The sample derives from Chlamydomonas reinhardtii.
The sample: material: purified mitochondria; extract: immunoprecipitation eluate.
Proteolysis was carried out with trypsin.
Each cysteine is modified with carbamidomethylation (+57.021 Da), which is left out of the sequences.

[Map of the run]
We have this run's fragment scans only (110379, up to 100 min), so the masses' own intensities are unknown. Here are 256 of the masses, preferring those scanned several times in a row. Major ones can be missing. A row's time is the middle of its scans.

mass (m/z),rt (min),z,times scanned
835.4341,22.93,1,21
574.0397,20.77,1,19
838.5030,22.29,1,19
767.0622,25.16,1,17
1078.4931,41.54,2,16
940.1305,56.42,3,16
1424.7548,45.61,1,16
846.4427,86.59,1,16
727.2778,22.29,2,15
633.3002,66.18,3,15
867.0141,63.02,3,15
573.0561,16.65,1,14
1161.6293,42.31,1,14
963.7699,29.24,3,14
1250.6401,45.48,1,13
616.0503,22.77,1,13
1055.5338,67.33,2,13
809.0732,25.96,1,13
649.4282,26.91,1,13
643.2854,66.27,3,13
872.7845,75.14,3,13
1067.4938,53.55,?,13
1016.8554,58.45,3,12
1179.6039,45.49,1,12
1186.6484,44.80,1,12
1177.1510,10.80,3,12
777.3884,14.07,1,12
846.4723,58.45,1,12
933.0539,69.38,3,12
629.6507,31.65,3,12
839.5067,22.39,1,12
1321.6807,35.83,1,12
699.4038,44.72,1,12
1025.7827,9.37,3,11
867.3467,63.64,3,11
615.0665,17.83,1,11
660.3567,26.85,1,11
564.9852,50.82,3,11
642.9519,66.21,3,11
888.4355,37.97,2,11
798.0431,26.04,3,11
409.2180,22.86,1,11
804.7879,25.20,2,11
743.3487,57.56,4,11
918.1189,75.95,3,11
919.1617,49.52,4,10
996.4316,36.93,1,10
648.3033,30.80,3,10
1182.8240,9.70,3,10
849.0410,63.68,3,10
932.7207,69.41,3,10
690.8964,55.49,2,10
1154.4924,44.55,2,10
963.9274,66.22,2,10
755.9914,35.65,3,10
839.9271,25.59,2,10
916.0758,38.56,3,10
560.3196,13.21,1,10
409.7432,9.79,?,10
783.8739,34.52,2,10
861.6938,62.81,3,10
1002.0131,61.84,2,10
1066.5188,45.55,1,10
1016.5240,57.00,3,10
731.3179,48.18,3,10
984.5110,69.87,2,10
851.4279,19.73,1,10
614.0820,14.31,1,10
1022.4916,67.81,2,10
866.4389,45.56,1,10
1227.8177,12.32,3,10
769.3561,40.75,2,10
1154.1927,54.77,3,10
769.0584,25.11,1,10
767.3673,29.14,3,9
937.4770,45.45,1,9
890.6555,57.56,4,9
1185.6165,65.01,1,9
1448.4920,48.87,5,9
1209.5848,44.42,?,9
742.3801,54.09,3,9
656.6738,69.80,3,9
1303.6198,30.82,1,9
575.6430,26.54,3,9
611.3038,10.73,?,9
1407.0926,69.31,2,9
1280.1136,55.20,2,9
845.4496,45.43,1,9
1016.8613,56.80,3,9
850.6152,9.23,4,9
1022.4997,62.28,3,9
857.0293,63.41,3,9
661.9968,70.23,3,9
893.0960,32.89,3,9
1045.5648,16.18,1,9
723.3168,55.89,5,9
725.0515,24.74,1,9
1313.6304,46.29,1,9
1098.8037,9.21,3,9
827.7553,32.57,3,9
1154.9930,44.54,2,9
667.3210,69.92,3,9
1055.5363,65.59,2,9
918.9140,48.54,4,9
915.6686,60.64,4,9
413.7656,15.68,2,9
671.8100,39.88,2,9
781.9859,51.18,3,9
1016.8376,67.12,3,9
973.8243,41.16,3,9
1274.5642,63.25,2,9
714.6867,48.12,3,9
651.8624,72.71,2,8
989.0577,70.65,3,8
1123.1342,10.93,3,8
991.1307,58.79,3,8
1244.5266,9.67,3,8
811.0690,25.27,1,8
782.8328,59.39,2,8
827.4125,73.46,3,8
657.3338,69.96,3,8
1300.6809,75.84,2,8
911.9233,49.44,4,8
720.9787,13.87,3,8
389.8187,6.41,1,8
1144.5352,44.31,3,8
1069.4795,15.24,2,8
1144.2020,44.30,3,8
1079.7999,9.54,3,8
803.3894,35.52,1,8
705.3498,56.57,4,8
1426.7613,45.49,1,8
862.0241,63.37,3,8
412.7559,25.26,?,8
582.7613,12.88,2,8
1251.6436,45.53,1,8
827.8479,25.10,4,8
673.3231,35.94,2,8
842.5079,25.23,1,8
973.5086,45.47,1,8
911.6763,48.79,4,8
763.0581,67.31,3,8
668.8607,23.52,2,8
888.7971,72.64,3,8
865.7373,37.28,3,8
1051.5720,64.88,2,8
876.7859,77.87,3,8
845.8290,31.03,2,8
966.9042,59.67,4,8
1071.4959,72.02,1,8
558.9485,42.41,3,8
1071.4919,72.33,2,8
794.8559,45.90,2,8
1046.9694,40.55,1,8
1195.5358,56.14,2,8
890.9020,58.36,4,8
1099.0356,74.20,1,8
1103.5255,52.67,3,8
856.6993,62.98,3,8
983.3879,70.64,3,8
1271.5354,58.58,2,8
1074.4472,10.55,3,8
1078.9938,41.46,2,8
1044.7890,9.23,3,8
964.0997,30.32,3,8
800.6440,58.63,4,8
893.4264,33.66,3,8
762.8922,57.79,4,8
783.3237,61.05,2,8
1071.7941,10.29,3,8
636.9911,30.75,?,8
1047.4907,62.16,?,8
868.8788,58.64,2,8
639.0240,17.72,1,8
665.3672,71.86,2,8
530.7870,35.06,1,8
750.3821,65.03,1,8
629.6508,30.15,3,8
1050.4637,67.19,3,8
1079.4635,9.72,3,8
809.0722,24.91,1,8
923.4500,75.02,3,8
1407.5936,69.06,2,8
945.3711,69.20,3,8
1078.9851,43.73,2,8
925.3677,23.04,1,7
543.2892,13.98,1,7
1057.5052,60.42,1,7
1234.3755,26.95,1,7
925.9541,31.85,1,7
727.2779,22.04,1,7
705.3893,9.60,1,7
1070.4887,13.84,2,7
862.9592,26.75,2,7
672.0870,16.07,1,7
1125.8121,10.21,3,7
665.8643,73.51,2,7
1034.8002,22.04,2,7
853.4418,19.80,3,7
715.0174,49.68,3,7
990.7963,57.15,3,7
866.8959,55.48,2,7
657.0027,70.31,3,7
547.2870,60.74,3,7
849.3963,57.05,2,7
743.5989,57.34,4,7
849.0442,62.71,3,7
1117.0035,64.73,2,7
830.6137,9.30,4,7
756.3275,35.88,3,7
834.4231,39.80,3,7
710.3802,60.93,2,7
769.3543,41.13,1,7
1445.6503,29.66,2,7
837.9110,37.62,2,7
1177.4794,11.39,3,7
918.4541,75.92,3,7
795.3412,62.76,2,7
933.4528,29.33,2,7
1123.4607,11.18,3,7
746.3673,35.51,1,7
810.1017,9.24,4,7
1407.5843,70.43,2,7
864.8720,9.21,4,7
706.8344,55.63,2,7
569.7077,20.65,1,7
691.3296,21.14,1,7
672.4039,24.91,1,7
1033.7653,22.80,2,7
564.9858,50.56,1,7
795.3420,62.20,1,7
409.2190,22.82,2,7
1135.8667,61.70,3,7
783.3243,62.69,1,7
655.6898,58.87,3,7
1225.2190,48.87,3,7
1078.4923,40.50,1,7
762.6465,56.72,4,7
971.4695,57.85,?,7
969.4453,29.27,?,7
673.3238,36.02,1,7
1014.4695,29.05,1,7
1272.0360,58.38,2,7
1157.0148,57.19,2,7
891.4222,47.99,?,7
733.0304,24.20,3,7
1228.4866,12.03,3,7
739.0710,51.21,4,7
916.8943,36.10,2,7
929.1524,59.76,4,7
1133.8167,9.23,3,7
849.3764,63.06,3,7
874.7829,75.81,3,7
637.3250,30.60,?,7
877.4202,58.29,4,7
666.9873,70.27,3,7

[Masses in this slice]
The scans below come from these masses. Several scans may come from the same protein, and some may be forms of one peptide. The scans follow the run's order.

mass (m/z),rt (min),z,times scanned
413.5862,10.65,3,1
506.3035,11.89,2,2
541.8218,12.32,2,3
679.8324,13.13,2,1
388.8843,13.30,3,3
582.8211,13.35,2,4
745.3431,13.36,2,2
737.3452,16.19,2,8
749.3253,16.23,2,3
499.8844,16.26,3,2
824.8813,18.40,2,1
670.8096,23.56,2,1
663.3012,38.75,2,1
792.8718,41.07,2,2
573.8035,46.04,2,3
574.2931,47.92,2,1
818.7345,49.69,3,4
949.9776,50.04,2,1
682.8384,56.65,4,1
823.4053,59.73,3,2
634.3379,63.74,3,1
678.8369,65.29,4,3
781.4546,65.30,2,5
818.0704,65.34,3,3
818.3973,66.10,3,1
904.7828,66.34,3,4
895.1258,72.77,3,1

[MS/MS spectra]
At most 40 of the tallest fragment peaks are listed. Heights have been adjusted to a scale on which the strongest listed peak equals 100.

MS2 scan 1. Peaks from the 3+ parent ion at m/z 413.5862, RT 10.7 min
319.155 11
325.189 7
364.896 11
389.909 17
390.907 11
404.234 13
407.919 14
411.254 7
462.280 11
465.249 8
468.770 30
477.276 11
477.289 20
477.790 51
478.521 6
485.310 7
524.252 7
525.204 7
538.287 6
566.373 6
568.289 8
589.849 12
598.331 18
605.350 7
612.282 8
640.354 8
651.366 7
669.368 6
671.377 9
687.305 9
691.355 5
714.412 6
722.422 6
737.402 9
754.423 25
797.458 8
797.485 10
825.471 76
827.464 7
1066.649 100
Putative peptide: ATLKAPSAAPRR - fairly confident
Protein: Uncharacterized protein (CHLRE_02g077200v5, A0A2K3E093)
Assigned peaks: 404.234 [y8-H2O 2+], 411.254 [y3-NH3], 468.770 [y9-NH3 2+], 477.289 [y9 2+], 485.310 [b5], 640.354 [y6-NH3], 722.422 [b8-H2O], 737.402 [y7-NH3], 825.471 [y8], 1066.649 [y10]

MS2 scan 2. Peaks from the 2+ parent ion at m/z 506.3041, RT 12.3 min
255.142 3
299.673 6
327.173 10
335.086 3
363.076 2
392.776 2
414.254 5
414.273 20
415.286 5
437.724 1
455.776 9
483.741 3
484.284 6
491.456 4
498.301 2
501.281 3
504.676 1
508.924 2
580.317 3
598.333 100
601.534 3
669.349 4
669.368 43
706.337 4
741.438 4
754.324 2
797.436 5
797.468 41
Putative peptide: TLKAPSAAPR - confident
Protein: Uncharacterized protein (CHLRE_02g077200v5, A0A2K3E093)
Assigned peaks: 255.142 [y2-NH3], 299.673 [y6 2+], 414.254 [y4], 414.273 [b4], 455.776 [y9 2+], 501.281 [y5], 580.317 [y6-H2O], 598.333 [y6], 669.368 [y7], 797.468 [y8]

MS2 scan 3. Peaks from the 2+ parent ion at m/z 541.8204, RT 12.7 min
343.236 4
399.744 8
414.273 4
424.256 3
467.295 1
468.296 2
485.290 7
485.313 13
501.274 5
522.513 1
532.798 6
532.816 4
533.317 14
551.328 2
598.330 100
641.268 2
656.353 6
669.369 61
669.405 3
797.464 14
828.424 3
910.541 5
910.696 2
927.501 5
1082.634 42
Against scan 2, the neutral mass is about 71.03 Da heavier. Shared peaks include scan 2's y5, y6, y7 and y8. Shifted by that mass: that scan's b4 to 485.313 (b5 here).
Putative peptide: ATLKAPSAAPR - confident
Protein: Uncharacterized protein (CHLRE_02g077200v5, A0A2K3E093)
Assigned peaks: 343.236 [internal TLK], 414.273 [b4], 467.295 [b5-H2O], 485.313 [b5], 501.274 [y5], 532.816 [parent-H2O 2+], 598.330 [y6], 669.369 [y7], 669.405 [b7], 797.464 [y8], 910.541 [y9], 1082.634 [parent]

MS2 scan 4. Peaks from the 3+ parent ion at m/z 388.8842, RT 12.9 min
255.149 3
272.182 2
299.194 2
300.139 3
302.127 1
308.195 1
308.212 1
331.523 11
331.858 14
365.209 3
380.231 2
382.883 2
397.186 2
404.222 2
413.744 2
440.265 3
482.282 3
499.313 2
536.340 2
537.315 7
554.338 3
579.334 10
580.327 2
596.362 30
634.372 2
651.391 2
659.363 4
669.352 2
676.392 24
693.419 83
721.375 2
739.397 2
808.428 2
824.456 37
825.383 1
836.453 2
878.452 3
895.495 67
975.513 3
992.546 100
Putative peptide: ATPAMPPARPR - confident
Protein: Uncharacterized protein (CHLRE_02g077200v5, A0A2K3E093)
Assigned peaks: 255.149 [y2-NH3], 300.139 [internal PAM], 331.523 [y9 3+], 382.883 [parent-H2O 3+], 404.222 [y7-NH3 2+], 482.282 [y4-NH3], 499.313 [y4], 579.334 [y5-NH3], 596.362 [y5], 676.392 [y6-NH3], 693.419 [y6], 824.456 [y7], 895.495 [y8], 975.513 [y9-NH3], 992.546 [y9]

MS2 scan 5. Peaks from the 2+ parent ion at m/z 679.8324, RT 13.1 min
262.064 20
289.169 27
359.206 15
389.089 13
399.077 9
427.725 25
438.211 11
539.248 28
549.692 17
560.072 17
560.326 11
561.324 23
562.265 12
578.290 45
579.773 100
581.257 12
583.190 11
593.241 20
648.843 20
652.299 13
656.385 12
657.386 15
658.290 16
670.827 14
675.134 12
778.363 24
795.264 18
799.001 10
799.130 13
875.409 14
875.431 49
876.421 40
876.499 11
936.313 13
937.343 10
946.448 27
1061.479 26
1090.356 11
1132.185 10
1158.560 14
Putative peptide: LSPDAPAEASTSGR - fairly confident
Protein: Uncharacterized protein (CHLRE_02g077200v5, A0A2K3E093)
Assigned peaks: 438.211 [y9 2+], 578.290 [y6], 579.773 [y12 2+], 581.257 [internal PDAPAE], 670.827 [parent-H2O 2+], 778.363 [y8], 875.431 [y9], 946.448 [y10], 1061.479 [y11], 1158.560 [y12]

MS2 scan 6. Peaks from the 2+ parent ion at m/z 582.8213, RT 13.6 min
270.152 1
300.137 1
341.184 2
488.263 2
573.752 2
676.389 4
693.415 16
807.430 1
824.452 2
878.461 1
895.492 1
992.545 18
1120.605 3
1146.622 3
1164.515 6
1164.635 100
The same neutral mass as scan 4, at another charge. The peaks in common include scan 4's y6, y7, y8 and y9.
Putative peptide: ATPAMPPARPR - fairly confident
Protein: Uncharacterized protein (CHLRE_02g077200v5, A0A2K3E093)
Assigned peaks: 300.137 [internal PAM], 341.184 [b4], 488.263 [y9-NH3 2+], 676.389 [y6-NH3], 693.415 [y6], 807.430 [y7-NH3], 824.452 [y7], 878.461 [y8-NH3], 895.492 [y8], 992.545 [y9], 1164.635 [parent]

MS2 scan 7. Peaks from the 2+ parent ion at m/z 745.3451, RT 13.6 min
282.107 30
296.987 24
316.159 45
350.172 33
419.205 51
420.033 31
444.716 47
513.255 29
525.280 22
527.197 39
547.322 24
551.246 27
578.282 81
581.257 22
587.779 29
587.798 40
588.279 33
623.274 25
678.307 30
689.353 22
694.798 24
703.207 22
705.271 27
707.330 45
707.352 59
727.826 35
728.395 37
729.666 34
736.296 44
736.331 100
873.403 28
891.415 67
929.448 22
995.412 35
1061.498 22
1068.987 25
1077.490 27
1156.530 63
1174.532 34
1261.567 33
Putative peptide: DLSPDAP(ox)AEASTSGR - tentative
Protein: Uncharacterized protein (CHLRE_02g077200v5, A0A2K3E093), if the peptide is right
Assigned peaks: 578.282 [y6], 581.257 [b6-H2O], 587.779 [y12 2+], 588.279 [y12 2+ isotope], 707.330 [y7], 736.331 [parent-H2O 2+], 873.403 [y9-H2O], 891.415 [y9], 1077.490 [y11], 1156.530 [y12-H2O], 1174.532 [y12], 1261.567 [y13]

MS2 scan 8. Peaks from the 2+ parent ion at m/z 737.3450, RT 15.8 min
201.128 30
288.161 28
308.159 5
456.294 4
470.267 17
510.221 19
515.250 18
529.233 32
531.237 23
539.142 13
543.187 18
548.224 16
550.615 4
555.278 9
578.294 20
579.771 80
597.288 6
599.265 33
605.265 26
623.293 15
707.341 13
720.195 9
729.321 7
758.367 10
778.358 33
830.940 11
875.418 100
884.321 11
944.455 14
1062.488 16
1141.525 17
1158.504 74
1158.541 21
Relative to scan 5, the neutral mass is about 115.03 Da heavier. The peaks in common include that scan's y6, y8, y9, y12 and y12 2+.
Putative peptide: DLSPDAPAEASTSGR - confident
Protein: Uncharacterized protein (CHLRE_02g077200v5, A0A2K3E093)
Assigned peaks: 288.161 [a3], 510.221 [b5-H2O], 531.237 [y11 2+], 578.294 [y6], 579.771 [y12 2+], 599.265 [b6], 623.293 [y13 2+], 707.341 [y7], 778.358 [y8], 875.418 [y9], 1141.525 [y12-NH3], 1158.541 [y12]

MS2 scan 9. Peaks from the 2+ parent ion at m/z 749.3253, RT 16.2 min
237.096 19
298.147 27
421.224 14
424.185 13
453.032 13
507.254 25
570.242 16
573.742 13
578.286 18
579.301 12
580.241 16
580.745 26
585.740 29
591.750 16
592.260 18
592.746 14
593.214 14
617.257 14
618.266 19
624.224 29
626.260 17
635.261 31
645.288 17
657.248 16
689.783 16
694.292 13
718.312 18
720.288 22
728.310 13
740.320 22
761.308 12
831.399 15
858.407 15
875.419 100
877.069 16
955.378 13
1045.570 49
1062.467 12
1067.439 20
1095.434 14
Putative peptide: unassigned

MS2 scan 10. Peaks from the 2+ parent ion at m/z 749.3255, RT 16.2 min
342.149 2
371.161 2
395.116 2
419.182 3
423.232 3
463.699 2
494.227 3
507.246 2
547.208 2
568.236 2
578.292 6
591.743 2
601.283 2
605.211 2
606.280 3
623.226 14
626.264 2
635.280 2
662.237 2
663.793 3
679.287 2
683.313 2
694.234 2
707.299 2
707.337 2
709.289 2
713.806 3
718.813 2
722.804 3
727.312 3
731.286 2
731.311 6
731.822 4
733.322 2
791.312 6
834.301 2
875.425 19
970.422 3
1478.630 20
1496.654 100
Putative peptide: DLSPDAPAEASTSGR + an aluminium ion in place of three protons (+23.958 Da) (site open) - tentative
Protein: Uncharacterized protein (CHLRE_02g077200v5, A0A2K3E093), if the peptide is right
Assigned peaks: 395.116 [internal SPD(al)A], 507.246 [y5], 578.292 [y6], 591.743 [y12 2+], 605.211 [b6-H2O], 623.226 [b6], 626.264 [y13-H2O 2+], 635.280 [y13 2+], 707.337 [y7], 791.312 [b8], 875.425 [y9]

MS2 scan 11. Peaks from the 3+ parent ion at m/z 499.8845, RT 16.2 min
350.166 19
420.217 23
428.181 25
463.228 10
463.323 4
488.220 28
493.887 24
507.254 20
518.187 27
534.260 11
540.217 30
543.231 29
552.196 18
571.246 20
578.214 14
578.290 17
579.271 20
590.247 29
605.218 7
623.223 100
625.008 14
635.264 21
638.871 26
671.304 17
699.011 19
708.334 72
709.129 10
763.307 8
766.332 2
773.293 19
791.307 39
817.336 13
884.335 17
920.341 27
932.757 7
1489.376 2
Relative to scan 8, the neutral mass is about 23.96 Da heavier. The peaks in common include scan 8's y6. Moved by the same mass, divided by the ion's charge: scan 8's b6 to 623.223, y13 2+ to 635.264.
Putative peptide: DLSPDAPAEASTSGR with an aluminium ion in place of three protons (+23.958 Da); the site is not settled - fairly confident
Protein: Uncharacterized protein (CHLRE_02g077200v5, A0A2K3E093)
Assigned peaks: 420.217 [y4], 493.887 [parent-H2O 3+], 507.254 [y5], 543.231 [y11 2+], 552.196 [b5], 578.290 [y6], 605.218 [b6-H2O], 623.223 [b6], 635.264 [y13 2+], 773.293 [b8-H2O], 791.307 [b8], 920.341 [b9]

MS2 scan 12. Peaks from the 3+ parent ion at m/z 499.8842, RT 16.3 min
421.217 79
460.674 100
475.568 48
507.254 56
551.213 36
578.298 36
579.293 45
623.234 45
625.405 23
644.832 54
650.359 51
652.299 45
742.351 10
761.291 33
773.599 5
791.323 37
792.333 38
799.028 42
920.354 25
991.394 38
Putative peptide: DLSPDAPAEASTSGR + an aluminium ion in place of three protons (+23.958 Da) (site open) - tentative
Protein: Uncharacterized protein (CHLRE_02g077200v5, A0A2K3E093), if the peptide is right
Assigned peaks: 507.254 [y5], 578.298 [y6], 623.234 [b6], 791.323 [b8], 920.354 [b9], 991.394 [b10]

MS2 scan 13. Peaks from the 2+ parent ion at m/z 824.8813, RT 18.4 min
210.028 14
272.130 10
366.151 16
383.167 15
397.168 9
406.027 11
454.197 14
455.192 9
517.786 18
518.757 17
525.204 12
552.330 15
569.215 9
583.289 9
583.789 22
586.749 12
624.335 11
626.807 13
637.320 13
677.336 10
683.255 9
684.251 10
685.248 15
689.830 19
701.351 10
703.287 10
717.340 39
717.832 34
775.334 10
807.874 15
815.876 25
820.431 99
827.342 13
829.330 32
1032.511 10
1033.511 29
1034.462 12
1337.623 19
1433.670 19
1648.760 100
Putative peptide: QSPSADDQPGRLQSY - tentative
Protein: Uncharacterized protein (CHLRE_02g077200v5, A0A2K3E093), if the peptide is right
Assigned peaks: 397.168 [y3], 454.197 [b5-NH3], 552.330 [internal PGRLQ], 569.215 [b6-NH3], 626.807 [b12 2+], 683.255 [b7-H2O], 684.251 [b7-NH3], 717.340 [y13 2+], 815.876 [parent-H2O 2+], 820.431 [y7], 829.330 [b8], 1433.670 [y13], 1648.760 [parent]

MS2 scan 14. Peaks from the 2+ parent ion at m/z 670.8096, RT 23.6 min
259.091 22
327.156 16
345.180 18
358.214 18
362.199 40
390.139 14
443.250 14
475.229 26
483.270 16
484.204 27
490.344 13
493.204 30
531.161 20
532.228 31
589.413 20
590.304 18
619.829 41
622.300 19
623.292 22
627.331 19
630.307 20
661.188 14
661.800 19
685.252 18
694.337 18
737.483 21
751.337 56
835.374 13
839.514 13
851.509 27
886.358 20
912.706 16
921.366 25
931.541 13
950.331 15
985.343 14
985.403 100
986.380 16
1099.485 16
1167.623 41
Putative peptide: ELLSM(ox)EEMNTK - fairly confident
Protein: Uncharacterized protein (CHLRE_02g077200v5, A0A2K3E093)
Assigned peaks: 345.180 [y3-NH3], 362.199 [y3], 443.250 [b4], 475.229 [y4-H2O], 484.204 [y8-H2O 2+], 493.204 [y8 2+], 661.800 [parent-H2O 2+], 751.337 [y6], 985.403 [y8]

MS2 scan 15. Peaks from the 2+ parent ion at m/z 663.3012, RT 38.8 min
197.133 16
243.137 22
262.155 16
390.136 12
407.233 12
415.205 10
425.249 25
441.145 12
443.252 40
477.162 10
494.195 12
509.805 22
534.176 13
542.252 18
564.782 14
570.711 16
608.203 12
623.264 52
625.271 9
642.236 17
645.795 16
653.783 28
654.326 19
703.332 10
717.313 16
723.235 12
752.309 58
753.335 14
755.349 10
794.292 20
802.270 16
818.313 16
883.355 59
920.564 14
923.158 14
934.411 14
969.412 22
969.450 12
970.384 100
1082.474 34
Putative peptide: ELLSMEEMN(deam)TK - fairly confident
Protein: Uncharacterized protein (CHLRE_02g077200v5, A0A2K3E093)
Assigned peaks: 243.137 [b2], 443.252 [b4], 477.162 [internal SMEE], 623.264 [y5], 703.332 [b6], 752.309 [y6], 883.355 [y7], 970.384 [y8]

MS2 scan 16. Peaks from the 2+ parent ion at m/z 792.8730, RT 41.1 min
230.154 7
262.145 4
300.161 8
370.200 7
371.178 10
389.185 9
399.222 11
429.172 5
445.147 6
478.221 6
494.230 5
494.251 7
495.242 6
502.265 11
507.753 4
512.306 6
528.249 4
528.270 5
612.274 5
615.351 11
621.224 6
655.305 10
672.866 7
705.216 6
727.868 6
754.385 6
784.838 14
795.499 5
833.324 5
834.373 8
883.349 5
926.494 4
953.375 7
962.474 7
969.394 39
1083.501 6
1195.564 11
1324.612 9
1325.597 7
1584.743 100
Putative peptide: MKELLSMEEMNTK isolated at M+1 - leaning or MKELLSMEEMN(deam)TK - doubtful
The 1 Da shift has two readings: isotope or deamidation.
Protein: Uncharacterized protein (CHLRE_02g077200v5, A0A2K3E093)
Assigned peaks under the best match: 230.154 [y2-H2O], 371.178 [b3-H2O], 389.185 [b3], 502.265 [b4], 615.351 [b5], 962.474 [b8], 969.394 [y8], 1195.564 [y10], 1324.612 [y11]

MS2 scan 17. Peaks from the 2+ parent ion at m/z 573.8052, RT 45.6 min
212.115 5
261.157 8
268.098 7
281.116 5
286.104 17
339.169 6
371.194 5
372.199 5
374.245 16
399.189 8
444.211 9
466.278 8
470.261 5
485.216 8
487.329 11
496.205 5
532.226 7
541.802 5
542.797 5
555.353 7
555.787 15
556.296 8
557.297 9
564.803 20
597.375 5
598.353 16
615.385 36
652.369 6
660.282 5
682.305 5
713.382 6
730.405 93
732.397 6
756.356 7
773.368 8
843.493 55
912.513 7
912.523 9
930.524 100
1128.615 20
Putative peptide: DTSLDQLLNK - confident
Protein: Uncharacterized protein (CHLRE_02g077200v5, A0A2K3E093)
Assigned peaks: 261.157 [y2], 286.104 [b3-H2O], 374.245 [y3], 399.189 [b4-H2O], 444.211 [internal SLDQ], 470.261 [internal LDQL], 487.329 [y4], 532.226 [b5], 564.803 [parent-H2O 2+], 598.353 [y5-NH3], 615.385 [y5], 660.282 [b6], 713.382 [y6-NH3], 730.405 [y6], 756.356 [b7-NH3], 773.368 [b7], 843.493 [y7], 912.513 [y8-H2O], 930.524 [y8]

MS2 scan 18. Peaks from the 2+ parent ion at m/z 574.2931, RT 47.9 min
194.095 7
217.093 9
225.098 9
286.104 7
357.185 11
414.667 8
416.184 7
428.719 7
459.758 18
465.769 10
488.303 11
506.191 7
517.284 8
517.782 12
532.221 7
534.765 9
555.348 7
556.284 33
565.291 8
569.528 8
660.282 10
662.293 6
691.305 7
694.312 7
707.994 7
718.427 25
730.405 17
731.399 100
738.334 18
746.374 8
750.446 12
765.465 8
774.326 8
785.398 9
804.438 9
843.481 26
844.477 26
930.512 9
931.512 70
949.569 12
Relative to scan 17, this peptide measures about 0.98 Da heavier. Shared peaks include scan 17's b5 and b6. Shifted by that mass: that scan's y4 to 488.303, y7 to 844.477, y8 to 931.512.
Putative peptide: DTSLDQLLN(deam)K - fairly confident
Protein: Uncharacterized protein (CHLRE_02g077200v5, A0A2K3E093)
Assigned peaks: 286.104 [b3-H2O], 488.303 [y4], 532.221 [b5], 565.291 [parent-H2O 2+], 660.282 [b6], 731.399 [y6], 844.477 [y7], 931.512 [y8]

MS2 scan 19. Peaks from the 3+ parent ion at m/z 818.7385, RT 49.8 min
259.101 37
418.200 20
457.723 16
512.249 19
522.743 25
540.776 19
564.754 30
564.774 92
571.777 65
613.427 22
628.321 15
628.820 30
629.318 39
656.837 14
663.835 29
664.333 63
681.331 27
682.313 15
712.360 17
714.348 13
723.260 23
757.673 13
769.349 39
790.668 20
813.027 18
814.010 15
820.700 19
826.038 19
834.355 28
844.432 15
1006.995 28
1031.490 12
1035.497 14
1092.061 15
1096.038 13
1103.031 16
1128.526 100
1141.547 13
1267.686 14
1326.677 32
Putative peptide: TAAAQEGRELDLAPYVSTYGADR - fairly confident
Protein: Uncharacterized protein (CHLRE_02g077200v5, A0A2K3E093)
Assigned peaks: 418.200 [y4], 457.723 [b9 2+], 564.774 [y10 2+], 571.777 [b11 2+], 628.321 [b12 2+], 656.837 [y12 2+], 663.835 [b13 2+], 682.313 [y6], 712.360 [b14 2+], 714.348 [y13 2+], 769.349 [y7], 1031.490 [y9], 1128.526 [y10], 1141.547 [y21 2+], 1326.677 [b13]

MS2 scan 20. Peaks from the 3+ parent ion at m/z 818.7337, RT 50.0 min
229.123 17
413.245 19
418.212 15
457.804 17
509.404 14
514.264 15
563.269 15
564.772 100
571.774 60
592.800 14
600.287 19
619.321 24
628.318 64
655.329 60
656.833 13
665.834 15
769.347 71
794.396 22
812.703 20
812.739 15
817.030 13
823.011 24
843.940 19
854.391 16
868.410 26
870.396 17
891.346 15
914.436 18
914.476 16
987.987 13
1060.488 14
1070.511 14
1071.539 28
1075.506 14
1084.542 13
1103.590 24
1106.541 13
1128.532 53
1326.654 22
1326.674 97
The same precursor as scan 19 and at about the same time. Shared peaks include scan 19's b11 2+, b12 2+, b13, y7, y10, y10 2+ and y12 2+.
Putative peptide: TAAAQEGRELDLAPYVSTYGADR - fairly confident
Protein: Uncharacterized protein (CHLRE_02g077200v5, A0A2K3E093)
Assigned peaks: 418.212 [y4], 514.264 [b10 2+], 563.269 [b11-NH3 2+], 564.772 [y10 2+], 571.774 [b11 2+], 600.287 [y11 2+], 619.321 [b12-H2O 2+], 628.318 [b12 2+], 655.329 [b13-NH3 2+], 656.833 [y12 2+], 769.347 [y7], 812.739 [parent-H2O 3+], 868.410 [y8], 914.436 [b9], 1070.511 [y19 2+], 1128.532 [y10], 1326.674 [b13]

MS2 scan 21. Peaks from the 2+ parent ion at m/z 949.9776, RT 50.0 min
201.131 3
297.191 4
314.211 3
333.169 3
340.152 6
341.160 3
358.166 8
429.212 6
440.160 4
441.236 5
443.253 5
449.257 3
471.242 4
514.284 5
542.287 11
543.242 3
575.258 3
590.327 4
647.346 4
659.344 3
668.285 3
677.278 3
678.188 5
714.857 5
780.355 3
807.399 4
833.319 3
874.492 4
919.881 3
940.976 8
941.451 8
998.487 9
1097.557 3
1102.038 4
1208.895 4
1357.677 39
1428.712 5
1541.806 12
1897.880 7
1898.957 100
Putative peptide: ELDLAPYVSTYGADRTK - fairly confident
Protein: Uncharacterized protein (CHLRE_02g077200v5, A0A2K3E093)
Assigned peaks: 340.152 [b3-H2O], 358.166 [b3], 443.253 [a4], 471.242 [b4], 514.284 [a5], 542.287 [b5], 590.327 [y5], 647.346 [y6], 714.857 [y13 2+], 940.976 [parent-H2O 2+], 941.451 [parent-NH3 2+], 998.487 [y9], 1097.557 [y10], 1357.677 [y12], 1428.712 [y13], 1541.806 [y14], 1898.957 [parent]

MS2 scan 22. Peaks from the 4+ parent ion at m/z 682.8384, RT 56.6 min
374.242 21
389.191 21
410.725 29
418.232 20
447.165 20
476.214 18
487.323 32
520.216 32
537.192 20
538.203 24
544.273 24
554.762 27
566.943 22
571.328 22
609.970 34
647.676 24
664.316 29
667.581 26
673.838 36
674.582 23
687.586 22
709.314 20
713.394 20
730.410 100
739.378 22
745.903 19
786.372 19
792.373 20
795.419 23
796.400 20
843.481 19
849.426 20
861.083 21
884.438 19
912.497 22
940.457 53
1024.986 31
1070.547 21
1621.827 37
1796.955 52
Against scan 17, the neutral mass is about 1581.73 Da heavier. Shared peaks include that scan's y3, y4, y6 and y7.
Putative peptide: MKELLSM(ox)EEMN(deam)TKDTSLDQLLNK - tentative or MKELLSM(ox)EEMNTKDTSLDQLLNK isolated at M+1 - doubtful or M(ox)KELLSMEEMN(deam)TKDTSLDQLLNK - doubtful
Protein: Uncharacterized protein (CHLRE_02g077200v5, A0A2K3E093), if the peptide is right
Assigned peaks under the best match: 374.242 [y3], 389.191 [b3], 487.323 [y4], 713.394 [y6-NH3], 730.410 [y6], 745.903 [y13 2+], 843.481 [y7], 849.426 [b7], 912.497 [y8-H2O], 940.457 [y16 2+], 1621.827 [y14]

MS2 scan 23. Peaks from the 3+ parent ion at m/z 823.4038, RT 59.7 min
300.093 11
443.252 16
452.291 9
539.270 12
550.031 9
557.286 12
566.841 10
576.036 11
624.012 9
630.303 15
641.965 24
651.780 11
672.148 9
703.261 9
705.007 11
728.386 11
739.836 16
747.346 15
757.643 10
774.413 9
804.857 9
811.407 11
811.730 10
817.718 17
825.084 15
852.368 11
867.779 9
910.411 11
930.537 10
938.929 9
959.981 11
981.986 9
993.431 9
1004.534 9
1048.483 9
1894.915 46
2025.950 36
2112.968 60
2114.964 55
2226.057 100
Relative to scan 15, the neutral mass is about 1142.60 Da heavier. Recurring here: scan 15's b4. Shifted by that mass: that scan's y6 to 1894.915 (y16 here), y7 to 2025.950 (y17 here), y8 to 2112.968 (y18 here).
Putative peptide: ELLSMEEM(ox)NTKDTSLDQLLNK - leaning or ELLSM(ox)EEMNTKDTSLDQLLNK - doubtful
The fragments leave the site open.
Protein: Uncharacterized protein (CHLRE_02g077200v5, A0A2K3E093)
Assigned peaks under the best match: 443.252 [b4], 804.857 [b14-NH3 2+], 817.718 [parent-NH3 3+], 930.537 [y8], 1048.483 [y18-NH3 2+], 1894.915 [y16], 2025.950 [y17], 2112.968 [y18], 2226.057 [y19]

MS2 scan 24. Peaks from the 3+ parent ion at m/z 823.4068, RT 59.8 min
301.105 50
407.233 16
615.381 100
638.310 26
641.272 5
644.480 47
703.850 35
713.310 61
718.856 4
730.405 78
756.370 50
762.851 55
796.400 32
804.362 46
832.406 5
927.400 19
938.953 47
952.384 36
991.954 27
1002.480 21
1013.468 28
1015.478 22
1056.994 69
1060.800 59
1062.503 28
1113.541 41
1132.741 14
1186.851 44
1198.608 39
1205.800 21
Putative peptide: ELLSM(ox)EEMNTKDTSLDQLLNK - tentative or ELLSMEEM(ox)NTKDTSLDQLLNK - tentative
The fragments leave the site open.
Protein: Uncharacterized protein (CHLRE_02g077200v5, A0A2K3E093)
Assigned peaks under the best match: 615.381 [y5], 730.405 [y6], 804.362 [b14-H2O 2+], 927.400 [b16 2+], 1013.468 [y17 2+], 1056.994 [y18 2+], 1113.541 [y19 2+]

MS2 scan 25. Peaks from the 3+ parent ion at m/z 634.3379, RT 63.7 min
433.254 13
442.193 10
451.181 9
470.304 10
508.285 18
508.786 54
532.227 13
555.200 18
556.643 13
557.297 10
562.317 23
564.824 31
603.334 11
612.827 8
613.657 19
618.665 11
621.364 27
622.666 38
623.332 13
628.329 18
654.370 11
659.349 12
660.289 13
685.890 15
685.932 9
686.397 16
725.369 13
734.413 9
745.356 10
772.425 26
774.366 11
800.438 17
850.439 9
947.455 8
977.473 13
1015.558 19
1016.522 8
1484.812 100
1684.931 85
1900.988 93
Against scan 18, this peptide measures about 753.42 Da heavier. Shared peaks include that scan's b5 and b6. Moved by the same mass: that scan's y6 to 1484.812 (y14 here), y8 to 1684.931 (y16 here).
Putative peptide: DTSLDQLLN(deam)KLGGAIEGR - fairly confident
Protein: Uncharacterized protein (CHLRE_02g077200v5, A0A2K3E093)
Assigned peaks: 508.285 [y10 2+], 532.227 [b5], 562.317 [y16 3+], 564.824 [y11 2+], 612.827 [b11-H2O 2+], 621.364 [y12 2+], 659.349 [y7], 660.289 [b6], 1015.558 [y10], 1484.812 [y14], 1684.931 [y16]

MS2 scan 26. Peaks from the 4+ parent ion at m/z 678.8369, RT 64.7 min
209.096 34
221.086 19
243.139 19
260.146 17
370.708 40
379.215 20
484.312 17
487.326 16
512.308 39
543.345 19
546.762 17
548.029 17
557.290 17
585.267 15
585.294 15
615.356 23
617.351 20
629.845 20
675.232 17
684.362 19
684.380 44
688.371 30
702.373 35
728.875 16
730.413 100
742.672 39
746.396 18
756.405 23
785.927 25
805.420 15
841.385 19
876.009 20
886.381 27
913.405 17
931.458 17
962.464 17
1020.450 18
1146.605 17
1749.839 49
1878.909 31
Putative peptide: MKELLSMEEMN(deam)TKDTSLDQLLNK - leaning or MKELLSMEEMNTKDTSLDQLLNK isolated at M+1 - doubtful
The 1 Da shift has two readings: isotope or deamidation.
Protein: Uncharacterized protein (CHLRE_02g077200v5, A0A2K3E093)
Assigned peaks under the best match: 260.146 [b2], 484.312 [internal KELL], 487.326 [y4], 615.356 [b5], 684.380 [b6-H2O], 688.371 [y12 2+], 702.373 [b6], 730.413 [y6], 742.672 [b19 3+], 841.385 [b14 2+], 931.458 [y16-H2O 2+], 962.464 [b8], 1146.605 [y10]

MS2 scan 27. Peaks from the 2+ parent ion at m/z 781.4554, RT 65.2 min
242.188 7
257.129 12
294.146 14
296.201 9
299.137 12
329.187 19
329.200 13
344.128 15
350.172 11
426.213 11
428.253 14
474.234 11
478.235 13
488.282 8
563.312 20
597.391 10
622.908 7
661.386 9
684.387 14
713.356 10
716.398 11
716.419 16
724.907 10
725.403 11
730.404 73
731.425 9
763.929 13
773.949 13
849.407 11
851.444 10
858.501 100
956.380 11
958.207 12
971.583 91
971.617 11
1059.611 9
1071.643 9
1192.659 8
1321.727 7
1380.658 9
Putative peptide: LQSYVLKEILEAR - confident
Protein: Uncharacterized protein (CHLRE_02g077200v5, A0A2K3E093)
Assigned peaks: 350.172 [internal SYV], 474.234 [b4-H2O], 488.282 [y4], 716.398 [y12-NH3 2+], 724.907 [y12 2+], 725.403 [y12 2+ isotope], 730.404 [y6], 858.501 [y7], 971.583 [y8]

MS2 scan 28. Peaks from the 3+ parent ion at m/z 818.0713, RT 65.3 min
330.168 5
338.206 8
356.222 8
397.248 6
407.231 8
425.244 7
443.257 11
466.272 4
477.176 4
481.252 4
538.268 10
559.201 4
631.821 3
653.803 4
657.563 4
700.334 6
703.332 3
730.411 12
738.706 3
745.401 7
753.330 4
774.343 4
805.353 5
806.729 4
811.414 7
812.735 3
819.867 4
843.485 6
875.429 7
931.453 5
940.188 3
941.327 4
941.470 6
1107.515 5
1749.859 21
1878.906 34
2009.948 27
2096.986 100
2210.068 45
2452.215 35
Against scan 15, this peptide measures about 1126.60 Da heavier. Shared peaks include that scan's b4 and b6. Shifted by that mass: scan 15's y5 to 1749.859 (y15 here), y6 to 1878.906 (y16 here), y7 to 2009.948 (y17 here), y8 to 2096.986 (y18 here).
Putative peptide: ELLSMEEMNTKDTSLDQLLNK - fairly confident
Protein: Uncharacterized protein (CHLRE_02g077200v5, A0A2K3E093)
Assigned peaks: 338.206 [b3-H2O], 356.222 [b3], 425.244 [b4-H2O], 443.257 [b4], 653.803 [b11 2+], 703.332 [b6], 730.411 [y6], 745.401 [y13 2+], 753.330 [b13-NH3 2+], 805.353 [b14 2+], 843.485 [y7], 875.429 [y15 2+], 931.453 [y16-NH3 2+], 1749.859 [y15], 1878.906 [y16], 2009.948 [y17], 2096.986 [y18], 2210.068 [y19]

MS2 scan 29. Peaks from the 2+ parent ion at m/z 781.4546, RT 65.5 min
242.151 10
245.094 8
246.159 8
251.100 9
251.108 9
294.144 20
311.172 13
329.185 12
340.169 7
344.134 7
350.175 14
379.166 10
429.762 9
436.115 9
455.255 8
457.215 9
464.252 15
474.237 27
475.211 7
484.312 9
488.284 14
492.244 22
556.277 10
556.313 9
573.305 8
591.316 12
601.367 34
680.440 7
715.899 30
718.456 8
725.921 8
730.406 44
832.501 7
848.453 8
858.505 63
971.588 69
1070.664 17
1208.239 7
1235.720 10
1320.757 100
The same precursor as scan 27 and at about the same time. Shared peaks include scan 27's y4, y6, y7 and y8.
Putative peptide: LQSYVLKEILEAR - confident
Protein: Uncharacterized protein (CHLRE_02g077200v5, A0A2K3E093)
Assigned peaks: 242.151 [b2], 246.159 [y2], 311.172 [b3-H2O], 329.185 [b3], 350.175 [internal SYV], 429.762 [y7 2+], 464.252 [a4], 474.237 [b4-H2O], 475.211 [b4-NH3], 484.312 [internal LKEI], 488.284 [y4], 492.244 [b4], 573.305 [b5-H2O], 591.316 [b5], 601.367 [y5], 715.899 [y12-H2O 2+], 730.406 [y6], 832.501 [b7], 858.505 [y7], 971.588 [y8], 1070.664 [y9], 1320.757 [y11]

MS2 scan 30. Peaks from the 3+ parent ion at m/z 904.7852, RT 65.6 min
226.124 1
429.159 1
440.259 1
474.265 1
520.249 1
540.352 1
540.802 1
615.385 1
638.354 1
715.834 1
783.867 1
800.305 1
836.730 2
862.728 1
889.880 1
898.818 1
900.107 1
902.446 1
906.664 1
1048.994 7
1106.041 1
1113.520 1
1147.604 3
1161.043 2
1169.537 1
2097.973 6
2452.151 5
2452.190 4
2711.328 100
Putative peptide: MKELLSMEEMN(deam)TKDTSLDQLLNK - doubtful or MKELLSMEEMNTKDTSLDQ(deam)LLNK - doubtful or MKELLSMEEMNTKDTSLDQLLN(deam)K - doubtful or MKELLSMEEMNTKDTSLDQLLNK isolated at M+1 - doubtful
Protein: Uncharacterized protein (CHLRE_02g077200v5, A0A2K3E093), if the peptide is right
Assigned peaks under the best match: 615.385 [y5], 783.867 [b13 2+], 1106.041 [y19 2+], 1113.520 [b19 2+], 1161.043 [b20-H2O 2+], 2097.973 [b18], 2452.151 [b21]

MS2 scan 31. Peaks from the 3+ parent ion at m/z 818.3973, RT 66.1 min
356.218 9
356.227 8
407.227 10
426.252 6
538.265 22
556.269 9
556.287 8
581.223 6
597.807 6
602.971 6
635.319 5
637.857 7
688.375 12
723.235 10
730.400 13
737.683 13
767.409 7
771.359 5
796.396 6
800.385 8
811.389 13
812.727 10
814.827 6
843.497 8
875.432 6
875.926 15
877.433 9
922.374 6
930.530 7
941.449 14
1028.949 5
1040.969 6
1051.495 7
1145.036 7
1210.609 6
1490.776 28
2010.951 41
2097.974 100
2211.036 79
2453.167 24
Against scan 28, the neutral mass is about 0.98 Da heavier. Shared peaks include that scan's b3, y6 and y7. Shifted by that mass, divided by the ion's charge: that scan's y15 2+ to 875.926, y17 to 2010.951, y18 to 2097.974, y19 to 2211.036.
Putative peptide: ELLSMEEMN(deam)TKDTSLDQLLNK - confident
Protein: Uncharacterized protein (CHLRE_02g077200v5, A0A2K3E093)
Assigned peaks: 356.218 [b3], 556.287 [b5-H2O], 637.857 [y11 2+], 688.375 [y12 2+], 730.400 [y6], 812.727 [parent-NH3 3+], 843.497 [y7], 875.926 [y15 2+], 930.530 [y8], 1040.969 [y18-NH3 2+], 1145.036 [b20-H2O 2+], 1490.776 [y13], 2010.951 [y17], 2097.974 [y18], 2211.036 [y19]

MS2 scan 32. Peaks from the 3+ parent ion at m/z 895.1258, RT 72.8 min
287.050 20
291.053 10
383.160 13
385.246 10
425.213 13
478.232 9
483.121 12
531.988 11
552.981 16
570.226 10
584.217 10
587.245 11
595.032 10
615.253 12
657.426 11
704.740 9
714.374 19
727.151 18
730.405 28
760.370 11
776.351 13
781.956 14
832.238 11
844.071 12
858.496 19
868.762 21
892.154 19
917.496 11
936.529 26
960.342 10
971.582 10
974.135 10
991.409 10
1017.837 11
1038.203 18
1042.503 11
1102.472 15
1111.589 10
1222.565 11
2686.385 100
Compared with scan 27, the neutral mass is about 1121.46 Da heavier. Shared peaks include scan 27's y6, y7 and y8.
Putative peptide: (pyro)-QSPSADDQPGRLQSYVLKEILEAR - tentative
Protein: Uncharacterized protein (CHLRE_02g077200v5, A0A2K3E093), if the peptide is right
Assigned peaks: 383.160 [b4], 730.405 [y6], 858.496 [y7], 936.529 [y16 2+], 971.582 [y8]

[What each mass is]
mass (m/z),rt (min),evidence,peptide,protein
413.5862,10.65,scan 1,ATLKAPSAAPRR,Uncharacterized protein (A0A2K3E093)
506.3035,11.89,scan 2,TLKAPSAAPR,Uncharacterized protein (A0A2K3E093)
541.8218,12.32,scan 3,ATLKAPSAAPR,Uncharacterized protein (A0A2K3E093)
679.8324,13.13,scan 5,LSPDAPAEASTSGR,Uncharacterized protein (A0A2K3E093)
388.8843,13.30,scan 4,ATPAMPPARPR,Uncharacterized protein (A0A2K3E093)
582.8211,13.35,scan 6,ATPAMPPARPR,Uncharacterized protein (A0A2K3E093)
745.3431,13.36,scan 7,DLSPDAP(ox)AEASTSGR (only a guess),"Uncharacterized protein (A0A2K3E093), if the peptide is right"
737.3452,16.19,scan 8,DLSPDAPAEASTSGR,Uncharacterized protein (A0A2K3E093)
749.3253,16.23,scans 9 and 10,"DLSPDAPAEASTSGR and an aluminium ion in place of three protons (+23.958 Da), position not fixed by the fragments (only a guess)","Uncharacterized protein (A0A2K3E093), if the peptide is right"
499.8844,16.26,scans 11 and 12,"DLSPDAPAEASTSGR and an aluminium ion in place of three protons (+23.958 Da), position not fixed by the fragments",Uncharacterized protein (A0A2K3E093)
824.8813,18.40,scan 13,QSPSADDQPGRLQSY (only a guess),"Uncharacterized protein (A0A2K3E093), if the peptide is right"
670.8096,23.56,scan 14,ELLSM(ox)EEMNTK,Uncharacterized protein (A0A2K3E093)
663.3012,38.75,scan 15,ELLSMEEMN(deam)TK,Uncharacterized protein (A0A2K3E093)
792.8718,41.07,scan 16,MKELLSMEEMNTK isolated at M+1 (uncertain),Uncharacterized protein (A0A2K3E093)
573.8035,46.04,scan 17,DTSLDQLLNK,Uncharacterized protein (A0A2K3E093)
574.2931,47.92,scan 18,DTSLDQLLN(deam)K,Uncharacterized protein (A0A2K3E093)
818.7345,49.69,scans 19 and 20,TAAAQEGRELDLAPYVSTYGADR,Uncharacterized protein (A0A2K3E093)
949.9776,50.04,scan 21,ELDLAPYVSTYGADRTK,Uncharacterized protein (A0A2K3E093)
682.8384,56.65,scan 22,MKELLSM(ox)EEMN(deam)TKDTSLDQLLNK (uncertain),"Uncharacterized protein (A0A2K3E093), if the peptide is right"
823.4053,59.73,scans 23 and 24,ELLSMEEM(ox)NTKDTSLDQLLNK (site uncertain),Uncharacterized protein (A0A2K3E093)
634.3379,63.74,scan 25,DTSLDQLLN(deam)KLGGAIEGR,Uncharacterized protein (A0A2K3E093)
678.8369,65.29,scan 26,MKELLSMEEMN(deam)TKDTSLDQLLNK (uncertain),Uncharacterized protein (A0A2K3E093)
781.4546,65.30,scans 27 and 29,LQSYVLKEILEAR,Uncharacterized protein (A0A2K3E093)
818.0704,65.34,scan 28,ELLSMEEMNTKDTSLDQLLNK,Uncharacterized protein (A0A2K3E093)
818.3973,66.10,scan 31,ELLSMEEMN(deam)TKDTSLDQLLNK,Uncharacterized protein (A0A2K3E093)
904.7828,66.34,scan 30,MKELLSMEEMN(deam)TKDTSLDQLLNK (only a guess),"Uncharacterized protein (A0A2K3E093), if the peptide is right"
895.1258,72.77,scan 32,(pyro)-QSPSADDQPGRLQSYVLKEILEAR (uncertain),"Uncharacterized protein (A0A2K3E093), if the peptide is right"

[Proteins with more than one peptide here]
- Scans 1, 2, 3, 4, 5, 6, 8, 11, 14, 15, 16, 17, 18, 19, 20, 21, 23, 24, 25, 26, 27, 28, 29 and 31: 15 peptides of Uncharacterized protein (CHLRE_02g077200v5, A0A2K3E093). These scans cover residues 1-69 and 81-118 of its 273 residues. Scans 7, 10, 12, 13, 22, 30 and 32 may belong here too.